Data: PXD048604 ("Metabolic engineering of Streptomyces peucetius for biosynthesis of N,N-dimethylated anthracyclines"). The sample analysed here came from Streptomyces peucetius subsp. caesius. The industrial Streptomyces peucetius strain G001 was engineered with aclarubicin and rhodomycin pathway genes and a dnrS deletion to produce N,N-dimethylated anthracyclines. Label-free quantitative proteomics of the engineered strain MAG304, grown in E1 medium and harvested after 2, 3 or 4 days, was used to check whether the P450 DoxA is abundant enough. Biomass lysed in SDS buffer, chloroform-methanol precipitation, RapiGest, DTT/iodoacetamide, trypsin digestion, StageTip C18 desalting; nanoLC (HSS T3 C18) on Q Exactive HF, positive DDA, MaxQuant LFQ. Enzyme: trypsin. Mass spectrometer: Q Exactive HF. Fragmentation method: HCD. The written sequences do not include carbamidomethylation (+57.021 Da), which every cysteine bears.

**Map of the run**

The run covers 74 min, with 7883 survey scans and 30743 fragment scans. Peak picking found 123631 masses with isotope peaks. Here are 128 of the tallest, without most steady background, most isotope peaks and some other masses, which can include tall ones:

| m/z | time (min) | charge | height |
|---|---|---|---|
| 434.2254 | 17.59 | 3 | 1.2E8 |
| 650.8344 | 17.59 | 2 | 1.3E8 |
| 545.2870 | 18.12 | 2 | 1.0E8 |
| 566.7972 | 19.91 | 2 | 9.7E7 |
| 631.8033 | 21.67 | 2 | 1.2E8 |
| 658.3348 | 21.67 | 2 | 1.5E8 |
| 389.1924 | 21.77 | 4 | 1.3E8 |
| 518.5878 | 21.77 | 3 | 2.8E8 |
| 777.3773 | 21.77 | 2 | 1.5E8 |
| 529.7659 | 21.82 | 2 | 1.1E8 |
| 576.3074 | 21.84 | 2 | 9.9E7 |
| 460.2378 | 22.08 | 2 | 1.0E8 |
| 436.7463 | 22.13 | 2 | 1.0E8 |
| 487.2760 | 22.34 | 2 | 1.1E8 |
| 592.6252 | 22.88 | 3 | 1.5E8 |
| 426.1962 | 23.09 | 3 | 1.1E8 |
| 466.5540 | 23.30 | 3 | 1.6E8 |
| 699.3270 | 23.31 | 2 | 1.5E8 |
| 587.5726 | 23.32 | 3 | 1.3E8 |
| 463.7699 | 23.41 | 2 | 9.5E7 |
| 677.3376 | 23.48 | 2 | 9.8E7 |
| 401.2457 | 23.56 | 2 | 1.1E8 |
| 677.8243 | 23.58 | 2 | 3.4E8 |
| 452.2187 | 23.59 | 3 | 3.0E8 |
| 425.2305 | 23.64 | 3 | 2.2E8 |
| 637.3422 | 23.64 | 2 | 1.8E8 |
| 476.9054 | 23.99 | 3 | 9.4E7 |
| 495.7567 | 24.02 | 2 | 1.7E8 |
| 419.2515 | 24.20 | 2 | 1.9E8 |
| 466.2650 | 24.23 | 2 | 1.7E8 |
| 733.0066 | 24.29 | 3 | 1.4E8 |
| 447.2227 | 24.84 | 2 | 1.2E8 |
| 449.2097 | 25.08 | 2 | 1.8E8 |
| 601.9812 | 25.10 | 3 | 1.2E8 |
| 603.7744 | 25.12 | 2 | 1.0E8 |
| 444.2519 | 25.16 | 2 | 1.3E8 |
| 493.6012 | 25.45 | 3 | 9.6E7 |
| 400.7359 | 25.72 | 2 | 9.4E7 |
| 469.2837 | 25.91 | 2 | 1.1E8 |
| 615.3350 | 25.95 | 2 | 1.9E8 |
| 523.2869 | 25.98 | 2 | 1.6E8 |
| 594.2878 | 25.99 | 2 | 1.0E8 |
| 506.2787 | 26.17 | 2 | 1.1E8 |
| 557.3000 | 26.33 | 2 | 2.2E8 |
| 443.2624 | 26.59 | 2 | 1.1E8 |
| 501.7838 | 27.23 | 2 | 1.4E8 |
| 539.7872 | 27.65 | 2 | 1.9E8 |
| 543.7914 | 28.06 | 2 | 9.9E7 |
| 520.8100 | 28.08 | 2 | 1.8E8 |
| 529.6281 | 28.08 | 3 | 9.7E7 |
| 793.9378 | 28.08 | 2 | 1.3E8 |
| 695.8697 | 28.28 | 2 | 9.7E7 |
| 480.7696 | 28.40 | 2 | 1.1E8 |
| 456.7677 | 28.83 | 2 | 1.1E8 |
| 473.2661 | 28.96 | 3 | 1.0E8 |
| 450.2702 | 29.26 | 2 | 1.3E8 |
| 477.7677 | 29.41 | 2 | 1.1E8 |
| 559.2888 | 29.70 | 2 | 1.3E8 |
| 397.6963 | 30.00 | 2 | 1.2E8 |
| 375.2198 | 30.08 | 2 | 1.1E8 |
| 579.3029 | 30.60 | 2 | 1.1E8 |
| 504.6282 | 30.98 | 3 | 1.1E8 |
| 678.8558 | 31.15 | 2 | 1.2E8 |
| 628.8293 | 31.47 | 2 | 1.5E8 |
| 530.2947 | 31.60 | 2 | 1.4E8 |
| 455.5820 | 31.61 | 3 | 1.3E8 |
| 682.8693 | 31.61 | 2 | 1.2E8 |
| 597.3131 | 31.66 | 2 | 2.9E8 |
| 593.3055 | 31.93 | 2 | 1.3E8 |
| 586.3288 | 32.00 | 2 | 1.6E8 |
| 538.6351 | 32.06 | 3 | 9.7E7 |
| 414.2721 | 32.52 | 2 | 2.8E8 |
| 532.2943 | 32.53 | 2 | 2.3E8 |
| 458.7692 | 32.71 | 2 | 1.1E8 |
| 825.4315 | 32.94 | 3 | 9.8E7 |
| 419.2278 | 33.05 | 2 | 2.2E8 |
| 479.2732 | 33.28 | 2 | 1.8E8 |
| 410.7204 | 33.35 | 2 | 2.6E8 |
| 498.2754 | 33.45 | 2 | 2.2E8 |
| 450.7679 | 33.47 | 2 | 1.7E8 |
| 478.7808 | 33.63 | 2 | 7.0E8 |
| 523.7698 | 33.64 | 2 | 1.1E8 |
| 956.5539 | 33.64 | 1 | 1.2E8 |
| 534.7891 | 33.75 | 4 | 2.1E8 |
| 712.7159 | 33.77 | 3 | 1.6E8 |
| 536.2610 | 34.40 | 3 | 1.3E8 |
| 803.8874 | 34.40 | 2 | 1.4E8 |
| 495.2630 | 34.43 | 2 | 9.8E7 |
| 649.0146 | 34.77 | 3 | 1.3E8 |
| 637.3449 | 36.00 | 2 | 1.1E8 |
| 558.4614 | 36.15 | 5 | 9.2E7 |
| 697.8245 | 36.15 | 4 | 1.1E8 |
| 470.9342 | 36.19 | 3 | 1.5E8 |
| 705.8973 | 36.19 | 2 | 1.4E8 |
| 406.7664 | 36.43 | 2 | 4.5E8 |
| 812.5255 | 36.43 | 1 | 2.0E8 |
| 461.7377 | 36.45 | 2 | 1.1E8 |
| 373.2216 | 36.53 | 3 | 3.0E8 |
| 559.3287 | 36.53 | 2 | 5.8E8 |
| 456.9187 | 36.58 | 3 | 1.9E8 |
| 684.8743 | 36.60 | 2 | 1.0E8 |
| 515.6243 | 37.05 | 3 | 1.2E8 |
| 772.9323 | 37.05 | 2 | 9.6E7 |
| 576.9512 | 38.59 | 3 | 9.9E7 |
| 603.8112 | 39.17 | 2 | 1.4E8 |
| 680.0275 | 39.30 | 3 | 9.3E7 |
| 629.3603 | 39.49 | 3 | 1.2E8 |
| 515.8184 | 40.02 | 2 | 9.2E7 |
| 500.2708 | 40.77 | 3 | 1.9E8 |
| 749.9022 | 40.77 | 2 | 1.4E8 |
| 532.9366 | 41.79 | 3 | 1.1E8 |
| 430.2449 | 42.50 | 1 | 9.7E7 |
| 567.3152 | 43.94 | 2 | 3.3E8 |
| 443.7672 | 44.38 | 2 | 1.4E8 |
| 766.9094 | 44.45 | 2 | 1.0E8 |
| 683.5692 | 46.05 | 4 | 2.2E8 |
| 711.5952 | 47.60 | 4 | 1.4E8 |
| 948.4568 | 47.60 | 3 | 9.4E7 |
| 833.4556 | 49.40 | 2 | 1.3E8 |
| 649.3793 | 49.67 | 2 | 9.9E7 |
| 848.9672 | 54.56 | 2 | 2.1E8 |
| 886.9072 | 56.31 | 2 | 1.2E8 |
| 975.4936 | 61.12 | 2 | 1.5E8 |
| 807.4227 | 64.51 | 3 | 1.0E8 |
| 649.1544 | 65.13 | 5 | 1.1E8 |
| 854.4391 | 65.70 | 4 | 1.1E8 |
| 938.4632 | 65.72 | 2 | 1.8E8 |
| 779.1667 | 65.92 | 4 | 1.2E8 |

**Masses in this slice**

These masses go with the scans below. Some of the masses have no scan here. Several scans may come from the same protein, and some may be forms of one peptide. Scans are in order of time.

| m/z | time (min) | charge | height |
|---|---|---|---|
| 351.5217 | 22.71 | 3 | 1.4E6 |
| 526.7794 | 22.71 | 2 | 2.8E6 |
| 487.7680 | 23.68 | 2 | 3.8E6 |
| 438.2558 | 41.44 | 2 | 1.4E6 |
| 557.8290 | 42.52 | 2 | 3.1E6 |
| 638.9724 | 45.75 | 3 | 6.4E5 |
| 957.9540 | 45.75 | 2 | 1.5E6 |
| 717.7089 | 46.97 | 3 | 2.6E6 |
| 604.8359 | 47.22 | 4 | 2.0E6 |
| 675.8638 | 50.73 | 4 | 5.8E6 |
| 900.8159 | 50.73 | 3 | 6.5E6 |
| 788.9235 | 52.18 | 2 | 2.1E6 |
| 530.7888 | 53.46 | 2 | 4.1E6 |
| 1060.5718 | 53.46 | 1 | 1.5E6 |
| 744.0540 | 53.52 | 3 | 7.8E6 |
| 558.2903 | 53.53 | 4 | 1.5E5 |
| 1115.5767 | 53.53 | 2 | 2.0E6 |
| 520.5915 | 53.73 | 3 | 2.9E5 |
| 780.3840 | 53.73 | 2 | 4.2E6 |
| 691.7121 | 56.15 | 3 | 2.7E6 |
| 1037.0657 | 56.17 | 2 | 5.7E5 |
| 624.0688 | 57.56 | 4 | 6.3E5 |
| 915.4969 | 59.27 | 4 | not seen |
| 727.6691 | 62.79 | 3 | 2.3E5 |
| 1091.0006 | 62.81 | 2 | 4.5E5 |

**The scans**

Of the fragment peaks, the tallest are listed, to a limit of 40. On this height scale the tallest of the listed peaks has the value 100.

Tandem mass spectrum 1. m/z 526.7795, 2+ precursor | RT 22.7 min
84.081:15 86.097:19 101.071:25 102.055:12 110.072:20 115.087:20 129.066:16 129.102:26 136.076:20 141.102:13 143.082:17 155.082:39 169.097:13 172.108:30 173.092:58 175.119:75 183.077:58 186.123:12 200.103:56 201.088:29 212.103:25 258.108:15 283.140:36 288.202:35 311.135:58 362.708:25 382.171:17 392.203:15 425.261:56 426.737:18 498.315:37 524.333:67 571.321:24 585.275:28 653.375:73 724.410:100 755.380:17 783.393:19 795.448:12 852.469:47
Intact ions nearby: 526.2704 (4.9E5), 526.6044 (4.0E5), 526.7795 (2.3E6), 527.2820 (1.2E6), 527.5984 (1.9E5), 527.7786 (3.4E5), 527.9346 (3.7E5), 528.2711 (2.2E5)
Match: EAGAAEVHIR
Confidence: confident
Alternatives: nothing close
Protein: Amidophosphoribosyltransferase (purF, A0ABY6IAY2)
Fragment annotation:
84.081 15 ?
86.097 19 Imm-L/I
101.071 25 int AG-CO
102.055 12 a1
110.072 20 Imm-H
115.087 20 int AA-CO
129.066 16 int AG
129.102 26 ?
136.076 20 ?
141.102 13 ?
143.082 17 int AA
155.082 39 ?
169.097 13 ?
172.108 30 ?
173.092 58 a2
175.119 75 y1
183.077 58 b2-H2O
186.123 12 ?
200.103 56 int AGA
201.088 29 b2
212.103 25 ?
258.108 15 b3
283.140 36 ?
288.202 35 y2
311.135 58 b4-H2O
362.708 25 y6 2+
382.171 17 b5-H2O
392.203 15 ?
425.261 56 y3
426.737 18 y8 2+
498.315 37 ?
524.333 67 y4
571.321 24 ?
585.275 28 ?
653.375 73 y5
724.410 100 y6
755.380 17 ?
783.393 19 ?
795.448 12 y7
852.469 47 y8

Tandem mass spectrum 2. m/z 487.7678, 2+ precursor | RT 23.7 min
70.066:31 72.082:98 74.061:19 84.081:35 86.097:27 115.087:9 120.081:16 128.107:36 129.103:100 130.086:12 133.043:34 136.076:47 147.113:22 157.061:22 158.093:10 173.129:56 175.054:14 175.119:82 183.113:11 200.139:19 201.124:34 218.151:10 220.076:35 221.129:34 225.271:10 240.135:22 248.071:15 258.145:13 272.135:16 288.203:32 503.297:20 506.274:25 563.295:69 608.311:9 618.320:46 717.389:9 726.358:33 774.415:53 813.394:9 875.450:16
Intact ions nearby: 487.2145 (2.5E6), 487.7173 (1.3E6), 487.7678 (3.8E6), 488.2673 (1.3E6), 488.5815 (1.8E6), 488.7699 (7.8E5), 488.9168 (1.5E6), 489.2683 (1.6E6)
Match: VTGVN(deam)TINR
Confidence: confident
Alternatives: nothing close
Protein: Large ribosomal subunit protein uL23 (rplW, A0ABY6IDU2)
Fragment annotation:
70.066 31 ?
72.082 98 Imm-V
74.061 19 Imm-T
84.081 35 ?
86.097 27 Imm-L/I
115.087 9 ?
120.081 16 ?
128.107 36 ?
129.103 100 ?
130.086 12 ?
133.043 34 ?
136.076 47 ?
147.113 22 ?
157.061 22 ?
158.093 10 y1-NH3
173.129 56 a2
175.054 14 ?
175.119 82 y1
183.113 11 b2-H2O
200.139 19 ?
201.124 34 b2
218.151 10 ?
220.076 35 ?
221.129 34 ?
225.271 10 ?
240.135 22 b3-H2O
248.071 15 ?
258.145 13 b3
272.135 16 y2-NH3
288.203 32 ?
503.297 20 y4
506.274 25 ?
563.295 69 ?
608.311 9 ?
618.320 46 y5
717.389 9 y6
726.358 33 ?
774.415 53 y7
813.394 9 ?
875.450 16 ?

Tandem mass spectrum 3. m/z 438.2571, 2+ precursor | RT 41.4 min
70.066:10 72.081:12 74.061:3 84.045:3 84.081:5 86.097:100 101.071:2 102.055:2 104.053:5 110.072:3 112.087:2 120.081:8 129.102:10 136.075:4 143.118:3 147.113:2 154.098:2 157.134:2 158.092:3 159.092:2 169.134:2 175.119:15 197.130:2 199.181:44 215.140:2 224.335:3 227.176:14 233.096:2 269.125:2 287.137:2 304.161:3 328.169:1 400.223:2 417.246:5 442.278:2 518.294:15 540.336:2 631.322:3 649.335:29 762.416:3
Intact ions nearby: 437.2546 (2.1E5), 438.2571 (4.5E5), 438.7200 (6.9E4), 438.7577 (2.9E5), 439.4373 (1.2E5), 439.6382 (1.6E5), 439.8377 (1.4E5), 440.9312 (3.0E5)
Match: LLMTLER
Confidence: confident
Alternatives: nothing close
Protein: Dipeptide ABC transporter ATP-binding protein (OGH68_23890, A0ABY6IE24)
Fragment annotation:
70.066 10 ?
72.081 12 ?
74.061 3 Imm-T
84.045 3 Imm-E-H2O
84.081 5 ?
86.097 100 Imm-L/I
101.071 2 ?
102.055 2 Imm-E
104.053 5 Imm-M
110.072 3 ?
112.087 2 Imm-R-NH3
120.081 8 ?
129.102 10 ?
136.075 4 ?
143.118 3 ?
147.113 2 ?
154.098 2 ?
157.134 2 ?
158.092 3 y1-NH3
159.092 2 ?
169.134 2 ?
175.119 15 y1
197.130 2 int TL-H2O
199.181 44 a2
215.140 2 int TL
224.335 3 ?
227.176 14 b2
233.096 2 int MT
269.125 2 ?
287.137 2 y2-NH3
304.161 3 y2
328.169 1 ?
400.223 2 y3-NH3
417.246 5 y3
442.278 2 ?
518.294 15 y4
540.336 2 ?
631.322 3 y5-H2O
649.335 29 y5
762.416 3 y6

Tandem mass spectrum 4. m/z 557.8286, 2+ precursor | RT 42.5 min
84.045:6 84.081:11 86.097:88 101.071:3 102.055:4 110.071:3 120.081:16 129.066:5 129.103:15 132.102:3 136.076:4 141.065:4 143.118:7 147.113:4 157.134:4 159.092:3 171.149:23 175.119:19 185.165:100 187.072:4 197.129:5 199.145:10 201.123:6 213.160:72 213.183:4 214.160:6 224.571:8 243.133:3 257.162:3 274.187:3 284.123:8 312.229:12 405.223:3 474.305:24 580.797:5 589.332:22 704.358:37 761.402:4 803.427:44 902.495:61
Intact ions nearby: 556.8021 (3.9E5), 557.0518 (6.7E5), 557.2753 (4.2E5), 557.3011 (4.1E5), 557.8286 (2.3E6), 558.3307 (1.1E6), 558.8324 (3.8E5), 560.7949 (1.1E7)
Match: LVVVDDSIVR
Confidence: confident
Alternatives: nothing close
Protein: Amidophosphoribosyltransferase (purF, A0ABY6IAY2)
Fragment annotation:
84.045 6 ?
84.081 11 ?
86.097 88 Imm-L/I
101.071 3 ?
102.055 4 ?
110.071 3 ?
120.081 16 ?
129.066 5 ?
129.103 15 ?
132.102 3 ?
136.076 4 ?
141.065 4 ?
143.118 7 ?
147.113 4 ?
157.134 4 ?
159.092 3 ?
171.149 23 int VV-CO
175.119 19 y1
185.165 100 a2
187.072 4 ?
197.129 5 ?
199.145 10 int VV
201.123 6 int SI
213.160 72 b2
213.183 4 ?
214.160 6 ?
224.571 8 ?
243.133 3 ?
257.162 3 y2-NH3
274.187 3 y2
284.123 8 ?
312.229 12 b3
405.223 3 ?
474.305 24 y4
580.797 5 ?
589.332 22 y5
704.358 37 y6
761.402 4 ?
803.427 44 y7
902.495 61 y8

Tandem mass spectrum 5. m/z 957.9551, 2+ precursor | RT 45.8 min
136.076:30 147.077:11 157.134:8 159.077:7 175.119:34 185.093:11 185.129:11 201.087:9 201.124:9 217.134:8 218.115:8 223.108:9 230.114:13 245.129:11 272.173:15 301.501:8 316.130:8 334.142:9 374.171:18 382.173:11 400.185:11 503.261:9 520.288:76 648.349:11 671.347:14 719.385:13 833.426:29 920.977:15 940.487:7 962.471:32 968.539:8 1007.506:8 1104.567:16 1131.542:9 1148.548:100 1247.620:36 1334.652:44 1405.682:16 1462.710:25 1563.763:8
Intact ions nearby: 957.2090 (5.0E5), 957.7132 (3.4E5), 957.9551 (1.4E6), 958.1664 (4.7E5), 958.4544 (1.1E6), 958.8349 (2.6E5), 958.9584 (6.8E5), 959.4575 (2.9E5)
Match: YSTTGASVWENAQPTFR
Confidence: confident
Alternatives: nothing close
Protein: Amidophosphoribosyltransferase (purF, A0ABY6IAY2)
Fragment annotation:
136.076 30 Imm-Y
147.077 11 ?
157.134 8 ?
159.077 7 int TG
175.119 34 y1
185.093 11 ?
185.129 11 ?
201.087 9 ?
201.124 9 ?
217.134 8 ?
218.115 8 ?
223.108 9 a2
230.114 13 int TGA
245.129 11 ?
272.173 15 ?
301.501 8 ?
316.130 8 int WE
334.142 9 b3-H2O
374.171 18 ?
382.173 11 ?
400.185 11 ?
503.261 9 y4-NH3
520.288 76 y4
648.349 11 y5
671.347 14 ?
719.385 13 y6
833.426 29 y7
920.977 15 ?
940.487 7 ?
962.471 32 y8
968.539 8 ?
1007.506 8 ?
1104.567 16 ?
1131.542 9 ?
1148.548 100 y9
1247.620 36 y10
1334.652 44 y11
1405.682 16 y12
1462.710 25 y13
1563.763 8 y14

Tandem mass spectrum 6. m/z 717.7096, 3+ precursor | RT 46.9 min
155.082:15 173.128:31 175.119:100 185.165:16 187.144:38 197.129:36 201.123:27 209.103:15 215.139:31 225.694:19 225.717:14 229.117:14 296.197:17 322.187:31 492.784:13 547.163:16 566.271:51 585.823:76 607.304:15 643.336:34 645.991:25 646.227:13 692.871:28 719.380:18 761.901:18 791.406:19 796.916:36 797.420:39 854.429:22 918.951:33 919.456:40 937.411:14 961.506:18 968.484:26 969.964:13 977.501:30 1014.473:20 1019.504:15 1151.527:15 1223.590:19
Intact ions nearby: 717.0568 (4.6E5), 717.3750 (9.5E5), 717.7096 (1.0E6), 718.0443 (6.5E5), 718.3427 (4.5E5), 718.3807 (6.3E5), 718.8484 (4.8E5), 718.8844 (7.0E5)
Match: ITVEDAHVDWSAPALRVDR as its M+1 isotope
Confidence: confident
Alternatives: nothing close
Fragment annotation:
155.082 15 ?
173.128 31 int TV-CO
175.119 100 y1
185.165 16 ?
187.144 38 a2
197.129 36 b2-H2O
201.123 27 int TV
209.103 15 int AH
215.139 31 b2
225.694 19 ?
225.717 14 ?
229.117 14 int VE
296.197 17 b3-H2O
322.187 31 ?
492.784 13 y9 2+
547.163 16 ?
566.271 51 ?
585.823 76 y10 2+
607.304 15 ?
643.336 34 y11 2+
645.991 25 y17 3+
646.227 13 ?
692.871 28 y12 2+
719.380 18 ?
761.901 18 ?
791.406 19 ?
796.916 36 y14 2+
797.420 39 y14 2+ 13C
854.429 22 y15 2+
918.951 33 y16 2+
919.456 40 y16 2+ 13C
937.411 14 ?
961.506 18 ?
968.484 26 y17 2+
969.964 13 ?
977.501 30 ?
1014.473 20 ?
1019.504 15 ?
1151.527 15 ?
1223.590 19 ?

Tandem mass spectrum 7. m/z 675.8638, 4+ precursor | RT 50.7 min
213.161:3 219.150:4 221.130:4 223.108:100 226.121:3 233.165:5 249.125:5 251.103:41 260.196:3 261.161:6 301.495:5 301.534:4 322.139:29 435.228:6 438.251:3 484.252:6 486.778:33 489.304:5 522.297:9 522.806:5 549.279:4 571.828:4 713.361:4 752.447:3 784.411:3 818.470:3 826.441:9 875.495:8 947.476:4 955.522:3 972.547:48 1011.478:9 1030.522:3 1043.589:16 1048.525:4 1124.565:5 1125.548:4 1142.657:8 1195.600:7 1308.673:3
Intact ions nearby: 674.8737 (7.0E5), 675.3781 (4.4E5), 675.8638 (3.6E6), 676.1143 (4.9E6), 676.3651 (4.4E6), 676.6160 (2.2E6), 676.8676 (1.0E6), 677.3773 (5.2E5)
Match: SYALLDENKYTFIVAPGSNKTQIK
Confidence: probable
Alternatives: nothing close
Protein: Large ribosomal subunit protein uL23 (rplW, A0ABY6IDU2)
Fragment annotation:
213.161 3 int IV
219.150 4 ?
221.130 4 int TF-CO
223.108 100 a2
226.121 3 int APG
233.165 5 int FI-CO
249.125 5 int TF
251.103 41 b2
260.196 3 y2
261.161 6 int FI
301.495 5 ?
301.534 4 ?
322.139 29 b3
435.228 6 b4
438.251 3 y8 2+
484.252 6 int PGSNK
486.778 33 y9 2+
489.304 5 y4
522.297 9 y10 2+
522.806 5 ?
549.279 4 ?
571.828 4 y11 2+
713.361 4 ?
752.447 3 ?
784.411 3 ?
818.470 3 y7
826.441 9 ?
875.495 8 y8
947.476 4 ?
955.522 3 y9-NH3
972.547 48 y9
1011.478 9 ?
1030.522 3 ?
1043.589 16 y10
1048.525 4 ?
1124.565 5 ?
1125.548 4 ?
1142.657 8 y11
1195.600 7 ?
1308.673 3 ?

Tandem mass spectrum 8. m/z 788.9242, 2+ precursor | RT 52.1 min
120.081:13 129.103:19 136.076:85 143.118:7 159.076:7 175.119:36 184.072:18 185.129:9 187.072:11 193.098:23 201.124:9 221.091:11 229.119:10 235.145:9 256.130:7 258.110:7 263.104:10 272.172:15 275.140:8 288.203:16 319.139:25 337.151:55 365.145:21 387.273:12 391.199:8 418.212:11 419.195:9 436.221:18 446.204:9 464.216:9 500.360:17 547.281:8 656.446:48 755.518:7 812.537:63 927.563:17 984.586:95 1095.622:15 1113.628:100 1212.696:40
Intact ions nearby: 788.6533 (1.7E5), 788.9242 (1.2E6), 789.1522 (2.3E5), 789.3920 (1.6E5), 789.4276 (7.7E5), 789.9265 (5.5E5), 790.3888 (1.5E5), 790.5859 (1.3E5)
Match: GSGYVEGDGVGVLVLR
Confidence: confident
Alternatives: nothing close
Fragment annotation:
120.081 13 ?
129.103 19 ?
136.076 85 Imm-Y
143.118 7 ?
159.076 7 int EG-CO
175.119 36 y1
184.072 18 b3-H2O
185.129 9 ?
187.072 11 int EG
193.098 23 int GY-CO
201.124 9 int VE-CO
221.091 11 int GY
229.119 10 int VE
235.145 9 ?
256.130 7 ?
258.110 7 ?
263.104 10 ?
272.172 15 ?
275.140 8 ?
288.203 16 y2
319.139 25 ?
337.151 55 a4
365.145 21 b4
387.273 12 y3
391.199 8 ?
418.212 11 ?
419.195 9 ?
436.221 18 a5
446.204 9 b5-H2O
464.216 9 b5
500.360 17 y4
547.281 8 ?
656.446 48 y6
755.518 7 y7
812.537 63 y8
927.563 17 y9
984.586 95 y10
1095.622 15 y11-H2O
1113.628 100 y11
1212.696 40 y12

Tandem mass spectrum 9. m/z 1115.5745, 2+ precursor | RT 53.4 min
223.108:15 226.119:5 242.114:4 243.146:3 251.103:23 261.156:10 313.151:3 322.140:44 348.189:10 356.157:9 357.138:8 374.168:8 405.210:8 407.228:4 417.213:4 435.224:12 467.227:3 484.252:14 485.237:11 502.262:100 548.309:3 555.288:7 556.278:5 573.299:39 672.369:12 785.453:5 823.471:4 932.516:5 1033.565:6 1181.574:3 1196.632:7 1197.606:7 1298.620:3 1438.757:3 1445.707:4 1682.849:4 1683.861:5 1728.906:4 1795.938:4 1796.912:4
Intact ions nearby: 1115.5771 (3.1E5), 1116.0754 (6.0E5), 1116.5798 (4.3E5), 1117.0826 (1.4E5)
Compared with scan 7, the neutral mass is about 470.29 Da lighter. Shared peaks include that scan's b2, b3 and b4. Shifted by that mass: scan 7's y8 to 405.210 (y4 here), y9 to 502.262 (y5 here), y10 to 573.299 (y6 here), y11 to 672.369 (y7 here).
Match: SYALLDENKYTFIVAPGSNK
Confidence: confident
Alternatives: nothing close
Protein: Large ribosomal subunit protein uL23 (rplW, A0ABY6IDU2)
Fragment annotation:
223.108 15 a2
226.119 5 int APG
242.114 4 int PGS
243.146 3 y2-H2O
251.103 23 b2
261.156 10 y2
313.151 3 int APGS
322.140 44 b3
348.189 10 y3
356.157 9 int PGSN
357.138 8 ?
374.168 8 ?
405.210 8 y4
407.228 4 a4
417.213 4 b4-H2O
435.224 12 b4
467.227 3 ?
484.252 14 y5-H2O
485.237 11 y5-NH3
502.262 100 y5
548.309 3 b5
555.288 7 y6-H2O
556.278 5 y6-NH3
573.299 39 y6
672.369 12 y7
785.453 5 y8
823.471 4 ?
932.516 5 y9
1033.565 6 y10
1181.574 3 ?
1196.632 7 y11
1197.606 7 ?
1298.620 3 b11
1438.757 3 ?
1445.707 4 b12
1682.849 4 y15
1683.861 5 y15 13C
1728.906 4 ?
1795.938 4 y16
1796.912 4 ?

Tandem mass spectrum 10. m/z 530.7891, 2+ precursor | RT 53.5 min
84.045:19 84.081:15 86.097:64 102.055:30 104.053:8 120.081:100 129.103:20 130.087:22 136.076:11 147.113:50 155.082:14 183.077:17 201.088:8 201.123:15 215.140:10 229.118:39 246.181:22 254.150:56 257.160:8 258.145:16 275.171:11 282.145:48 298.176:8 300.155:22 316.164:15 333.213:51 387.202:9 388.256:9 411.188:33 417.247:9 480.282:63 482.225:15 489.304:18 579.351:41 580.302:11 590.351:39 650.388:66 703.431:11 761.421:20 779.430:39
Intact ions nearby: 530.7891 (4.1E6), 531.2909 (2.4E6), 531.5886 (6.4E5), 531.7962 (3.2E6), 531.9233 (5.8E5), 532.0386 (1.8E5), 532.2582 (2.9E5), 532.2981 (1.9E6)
Match: (pyro)-QAVEAVFSVK
Confidence: confident
Alternatives: nothing close
Protein: Large ribosomal subunit protein uL23 (rplW, A0ABY6IDU2)
Fragment annotation:
84.045 19 a1
84.081 15 Imm-K-NH3
86.097 64 ?
102.055 30 Imm-E
104.053 8 ?
120.081 100 Imm-F
129.103 20 y1-H2O
130.087 22 y1-NH3
136.076 11 ?
147.113 50 y1
155.082 14 a2
183.077 17 b2
201.088 8 int EA
201.123 15 int VE-CO
215.140 10 ?
229.118 39 int VE
246.181 22 y2
254.150 56 a3
257.160 8 ?
258.145 16 ?
275.171 11 ?
282.145 48 b3
298.176 8 ?
300.155 22 int AVE
316.164 15 ?
333.213 51 y3
387.202 9 ?
388.256 9 ?
411.188 33 b4
417.247 9 ?
480.282 63 y4
482.225 15 b5
489.304 18 ?
579.351 41 y5
580.302 11 ?
590.351 39 ?
650.388 66 y6
703.431 11 ?
761.421 20 y7-H2O
779.430 39 y7

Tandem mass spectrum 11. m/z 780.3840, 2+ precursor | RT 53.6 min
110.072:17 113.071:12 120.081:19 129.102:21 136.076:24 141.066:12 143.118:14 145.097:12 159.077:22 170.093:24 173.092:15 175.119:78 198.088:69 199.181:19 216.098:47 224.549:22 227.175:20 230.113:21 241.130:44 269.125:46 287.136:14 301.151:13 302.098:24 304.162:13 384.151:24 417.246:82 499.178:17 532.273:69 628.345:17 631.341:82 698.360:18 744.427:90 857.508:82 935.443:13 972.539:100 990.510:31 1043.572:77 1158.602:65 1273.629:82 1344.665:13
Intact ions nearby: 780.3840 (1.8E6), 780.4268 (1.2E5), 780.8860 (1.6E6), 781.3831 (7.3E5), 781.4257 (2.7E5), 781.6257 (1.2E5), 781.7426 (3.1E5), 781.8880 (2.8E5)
Match: GGTADDADLLVDLER
Confidence: confident
Alternatives: nothing close
Fragment annotation:
110.072 17 ?
113.071 12 ?
120.081 19 ?
129.102 21 ?
136.076 24 ?
141.066 12 int GT-H2O
143.118 14 ?
145.097 12 int TA-CO
159.077 22 int GT
170.093 24 ?
173.092 15 int TA
175.119 78 y1
198.088 69 b3-H2O
199.181 19 int LL-CO
216.098 47 b3
224.549 22 ?
227.175 20 int LL
230.113 21 int GTA
241.130 44 ?
269.125 46 b4-H2O
287.136 14 b4
301.151 13 ?
302.098 24 int ADD
304.162 13 y2
384.151 24 b5-H2O
417.246 82 y3
499.178 17 b6-H2O
532.273 69 y4
628.345 17 ?
631.341 82 y5
698.360 18 ?
744.427 90 y6
857.508 82 y7
935.443 13 ?
972.539 100 y8
990.510 31 ?
1043.572 77 y9
1158.602 65 y10
1273.629 82 y11
1344.665 13 y12

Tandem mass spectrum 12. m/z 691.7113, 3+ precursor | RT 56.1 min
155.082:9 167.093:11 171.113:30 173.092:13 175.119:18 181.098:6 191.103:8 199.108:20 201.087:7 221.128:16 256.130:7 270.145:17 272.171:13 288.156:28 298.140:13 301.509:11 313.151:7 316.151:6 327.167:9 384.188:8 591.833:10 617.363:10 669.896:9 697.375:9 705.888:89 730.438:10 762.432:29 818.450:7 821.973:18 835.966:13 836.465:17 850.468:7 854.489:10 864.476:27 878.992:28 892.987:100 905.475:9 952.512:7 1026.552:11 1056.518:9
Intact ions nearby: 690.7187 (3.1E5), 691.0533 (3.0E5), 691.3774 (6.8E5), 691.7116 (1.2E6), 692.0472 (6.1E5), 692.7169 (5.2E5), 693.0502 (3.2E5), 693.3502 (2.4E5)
Match: RAIVTLAEGDRIDIFGGPTA as its M+1 isotope
Confidence: probable
Alternatives: nothing close
Protein: Large ribosomal subunit protein uL23 (rplW, A0ABY6IDU2)
Fragment annotation:
155.082 9 int GP
167.093 11 ?
171.113 30 int PT-CO
173.092 13 y2-H2O
175.119 18 ?
181.098 6 int PT-H2O
191.103 8 y2
199.108 20 int PT
201.087 7 int AE
221.128 16 ?
256.130 7 int GPT
270.145 17 y3-H2O
272.171 13 ?
288.156 28 y3
298.140 13 ?
301.509 11 ?
313.151 7 int GGPT
316.151 6 ?
327.167 9 y4-H2O
384.188 8 y5-H2O
591.833 10 b11 2+
617.363 10 ?
669.896 9 ?
697.375 9 b13-NH3 2+
705.888 89 b13 2+
730.438 10 ?
762.432 29 b14 2+
818.450 7 ?
821.973 18 ?
835.966 13 b15 2+
836.465 17 b15 2+ 13C
850.468 7 ?
854.489 10 ?
864.476 27 b16 2+
878.992 28 ?
892.987 100 b17 2+
905.475 9 ?
952.512 7 ?
1026.552 11 b10
1056.518 9 ?

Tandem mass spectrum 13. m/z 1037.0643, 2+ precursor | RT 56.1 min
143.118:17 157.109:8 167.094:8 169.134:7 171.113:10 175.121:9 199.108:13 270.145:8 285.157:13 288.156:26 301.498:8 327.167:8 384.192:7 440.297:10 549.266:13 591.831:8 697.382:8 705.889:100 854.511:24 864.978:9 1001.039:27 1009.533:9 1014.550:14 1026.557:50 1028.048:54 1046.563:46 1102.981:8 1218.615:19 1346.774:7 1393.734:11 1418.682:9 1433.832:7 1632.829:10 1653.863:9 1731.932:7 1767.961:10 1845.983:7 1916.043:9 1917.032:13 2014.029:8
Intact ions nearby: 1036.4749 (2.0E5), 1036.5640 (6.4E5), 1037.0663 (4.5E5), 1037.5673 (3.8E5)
Match: RAIVTLAEGDRIDIFGGPTA as its M+1 isotope
Confidence: probable
Alternatives: nothing close
Protein: Large ribosomal subunit protein uL23 (rplW, A0ABY6IDU2)
Fragment annotation:
143.118 17 ?
157.109 8 ?
167.094 8 ?
169.134 7 ?
171.113 10 int PT-CO
175.121 9 ?
199.108 13 int PT
270.145 8 y3-H2O
285.157 13 ?
288.156 26 y3
301.498 8 ?
327.167 8 y4-H2O
384.192 7 y5-H2O
440.297 10 b4
549.266 13 y6
591.831 8 b11 2+
697.382 8 b13-NH3 2+
705.889 100 b13 2+
854.511 24 b8
864.978 9 ?
1001.039 27 ?
1009.533 9 b10-NH3
1014.550 14 ?
1026.557 50 b10
1028.048 54 prec-NH3 2+
1046.563 46 y10
1102.981 8 ?
1218.615 19 y12
1346.774 7 ?
1393.734 11 b13-NH3
1418.682 9 y14
1433.832 7 ?
1632.829 10 y16
1653.863 9 ?
1731.932 7 ?
1767.961 10 b17-NH3
1845.983 7 ?
1916.043 9 y19
1917.032 13 y19 13C
2014.029 8 ?

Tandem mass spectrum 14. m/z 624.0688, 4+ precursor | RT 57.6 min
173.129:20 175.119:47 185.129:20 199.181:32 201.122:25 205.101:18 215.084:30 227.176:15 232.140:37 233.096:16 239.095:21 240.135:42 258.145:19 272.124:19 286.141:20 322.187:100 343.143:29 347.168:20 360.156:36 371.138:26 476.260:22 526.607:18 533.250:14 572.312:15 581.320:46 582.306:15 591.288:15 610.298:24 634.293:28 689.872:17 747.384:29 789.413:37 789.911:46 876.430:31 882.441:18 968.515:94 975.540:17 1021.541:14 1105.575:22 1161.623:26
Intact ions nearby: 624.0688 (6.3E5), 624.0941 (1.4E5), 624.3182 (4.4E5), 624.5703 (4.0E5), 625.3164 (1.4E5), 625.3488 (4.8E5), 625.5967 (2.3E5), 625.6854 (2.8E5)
Match: MTVGDIIGEPFDIHPEVAPKGDR
Confidence: probable
Alternatives: nothing close
Protein: Dipeptide ABC transporter ATP-binding protein (OGH68_23890, A0ABY6IE24)
Fragment annotation:
173.129 20 ?
175.119 47 y1
185.129 20 ?
199.181 32 ?
201.122 25 ?
205.101 18 a2
215.084 30 b2-H2O
227.176 15 ?
232.140 37 ?
233.096 16 b2
239.095 21 ?
240.135 42 int TVG-H2O
258.145 19 int TVG
272.124 19 int VGD
286.141 20 int GDI
322.187 100 ?
343.143 29 ?
347.168 20 y3
360.156 36 int PFD
371.138 26 ?
476.260 22 ?
526.607 18 y14 3+
533.250 14 ?
572.312 15 y5
581.320 46 ?
582.306 15 ?
591.288 15 ?
610.298 24 int PFDIH
634.293 28 ?
689.872 17 ?
747.384 29 ?
789.413 37 y14 2+
789.911 46 y14 2+ 13C
876.430 31 ?
882.441 18 y16 2+
968.515 94 y9
975.540 17 ?
1021.541 14 ?
1105.575 22 y10
1161.623 26 ?

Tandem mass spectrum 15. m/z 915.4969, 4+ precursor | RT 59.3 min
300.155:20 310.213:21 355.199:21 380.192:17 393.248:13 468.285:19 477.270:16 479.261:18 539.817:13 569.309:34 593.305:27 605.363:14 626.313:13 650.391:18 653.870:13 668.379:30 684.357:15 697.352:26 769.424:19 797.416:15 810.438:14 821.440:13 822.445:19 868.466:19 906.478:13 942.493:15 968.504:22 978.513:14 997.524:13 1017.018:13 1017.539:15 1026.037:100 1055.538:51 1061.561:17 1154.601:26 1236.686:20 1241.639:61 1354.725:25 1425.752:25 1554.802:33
Match: GTPVITVKPNSAAVEAAPAAGTVEALSVSFSEKATGTK as its M+2 isotope
Confidence: probable
Alternatives: nothing close
Fragment annotation:
300.155 20 int AVE
310.213 21 int PVI
355.199 21 b4
380.192 17 ?
393.248 13 ?
468.285 19 b5
477.270 16 y5
479.261 18 ?
539.817 13 ?
569.309 34 ?
593.305 27 ?
605.363 14 y6
626.313 13 ?
650.391 18 b7-H2O
653.870 13 ?
668.379 30 b14 2+
684.357 15 y21 3+
697.352 26 ?
769.424 19 ?
797.416 15 ?
810.438 14 ?
821.440 13 y8
822.445 19 y8 13C
868.466 19 ?
906.478 13 y18 2+
942.493 15 ?
968.504 22 y9
978.513 14 ?
997.524 13 ?
1017.018 13 y21-H2O 2+
1017.539 15 y21-NH3 2+
1026.037 100 y21 2+
1055.538 51 y10
1061.561 17 y22 2+
1154.601 26 y11
1236.686 20 b13
1241.639 61 y12
1354.725 25 y13
1425.752 25 y14
1554.802 33 y15

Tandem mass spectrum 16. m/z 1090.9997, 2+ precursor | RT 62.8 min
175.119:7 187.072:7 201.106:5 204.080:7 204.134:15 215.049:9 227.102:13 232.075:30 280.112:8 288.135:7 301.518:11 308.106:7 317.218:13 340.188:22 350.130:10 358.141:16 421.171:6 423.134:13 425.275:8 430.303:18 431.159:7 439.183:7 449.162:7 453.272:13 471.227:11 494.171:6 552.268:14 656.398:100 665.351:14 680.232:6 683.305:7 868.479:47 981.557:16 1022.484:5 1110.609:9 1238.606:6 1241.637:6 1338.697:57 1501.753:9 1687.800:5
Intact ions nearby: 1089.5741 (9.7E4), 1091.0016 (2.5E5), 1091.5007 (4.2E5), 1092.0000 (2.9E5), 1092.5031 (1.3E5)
Match: ACFDGEYPMELPDPELLGK
Confidence: confident
Alternatives: nothing close
Protein: Amidophosphoribosyltransferase (purF, A0ABY6IAY2)
Fragment annotation:
175.119 7 ?
187.072 7 int GE
201.106 5 ?
204.080 7 a2
204.134 15 y2
215.049 9 ?
227.102 13 int PE
232.075 30 b2
280.112 8 int CF-CO
288.135 7 ?
301.518 11 ?
308.106 7 int CF
317.218 13 y3
340.188 22 int ELP
350.130 10 ?
358.141 16 int PME
421.171 6 ?
423.134 13 int CFD
425.275 8 ?
430.303 18 y4
431.159 7 ?
439.183 7 int PDPE
449.162 7 ?
453.272 13 int PELL
471.227 11 int PMEL
494.171 6 b4
552.268 14 int PDPEL
656.398 100 y6
665.351 14 int PDPELL
680.232 6 b6
683.305 7 int PMELPD
868.479 47 y8
981.557 16 y9
1022.484 5 ?
1110.609 9 y10
1238.606 6 ?
1241.637 6 y11
1338.697 57 y12
1501.753 9 y13
1687.800 5 ?

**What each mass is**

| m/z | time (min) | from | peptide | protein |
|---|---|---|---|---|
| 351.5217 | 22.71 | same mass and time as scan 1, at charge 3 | EAGAAEVHIR | purF |
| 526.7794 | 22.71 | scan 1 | EAGAAEVHIR | purF |
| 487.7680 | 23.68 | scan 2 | VTGVN(deam)TINR | rplW |
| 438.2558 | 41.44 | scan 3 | LLMTLER | Dipeptide ABC transporter ATP-binding protein (A0ABY6IE24) |
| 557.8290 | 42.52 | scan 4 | LVVVDDSIVR | purF |
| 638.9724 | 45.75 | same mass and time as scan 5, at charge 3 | YSTTGASVWENAQPTFR | purF |
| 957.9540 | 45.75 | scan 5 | YSTTGASVWENAQPTFR | purF |
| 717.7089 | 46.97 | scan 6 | ITVEDAHVDWSAPALRVDR as its M+1 isotope | - |
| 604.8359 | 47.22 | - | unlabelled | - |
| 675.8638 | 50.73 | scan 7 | SYALLDENKYTFIVAPGSNKTQIK | rplW |
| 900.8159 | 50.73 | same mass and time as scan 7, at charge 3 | SYALLDENKYTFIVAPGSNKTQIK | rplW |
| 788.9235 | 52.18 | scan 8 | GSGYVEGDGVGVLVLR | - |
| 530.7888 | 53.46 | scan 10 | (pyro)-QAVEAVFSVK | rplW |
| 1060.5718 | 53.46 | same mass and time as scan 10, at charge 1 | (pyro)-QAVEAVFSVK | rplW |
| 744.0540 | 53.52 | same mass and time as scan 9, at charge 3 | SYALLDENKYTFIVAPGSNK | rplW |
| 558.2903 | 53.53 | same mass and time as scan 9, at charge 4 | SYALLDENKYTFIVAPGSNK | rplW |
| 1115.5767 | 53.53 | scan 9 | SYALLDENKYTFIVAPGSNK | rplW |
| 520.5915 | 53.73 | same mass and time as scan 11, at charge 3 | GGTADDADLLVDLER | - |
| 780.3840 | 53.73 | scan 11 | GGTADDADLLVDLER | - |
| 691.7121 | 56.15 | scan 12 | RAIVTLAEGDRIDIFGGPTA as its M+1 isotope | rplW |
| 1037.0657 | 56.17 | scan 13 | RAIVTLAEGDRIDIFGGPTA as its M+1 isotope | rplW |
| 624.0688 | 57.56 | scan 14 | MTVGDIIGEPFDIHPEVAPKGDR | Dipeptide ABC transporter ATP-binding protein (A0ABY6IE24) |
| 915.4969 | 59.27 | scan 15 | GTPVITVKPNSAAVEAAPAAGTVEALSVSFSEKATGTK as its M+2 isotope | - |
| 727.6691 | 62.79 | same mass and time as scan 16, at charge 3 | ACFDGEYPMELPDPELLGK | purF |
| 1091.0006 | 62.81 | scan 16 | ACFDGEYPMELPDPELLGK | purF |

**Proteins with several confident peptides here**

- Scans 1, 4, 5 and 16: 4 peptides of Amidophosphoribosyltransferase (purF, A0ABY6IAY2). These scans cover residues 96-112, 373-382, 395-404 and 467-485 of its 505 residues.
- Scans 2, 7, 9, 10, 12 and 13: 5 peptides of Large ribosomal subunit protein uL23 (rplW, A0ABY6IDU2). These scans cover residues 27-69 and 88-107 of its 107 residues.
- Scans 3 and 14: 2 peptides of Dipeptide ABC transporter ATP-binding protein (OGH68_23890, A0ABY6IE24). These scans cover residues 102-108 and 151-173 of its 382 residues.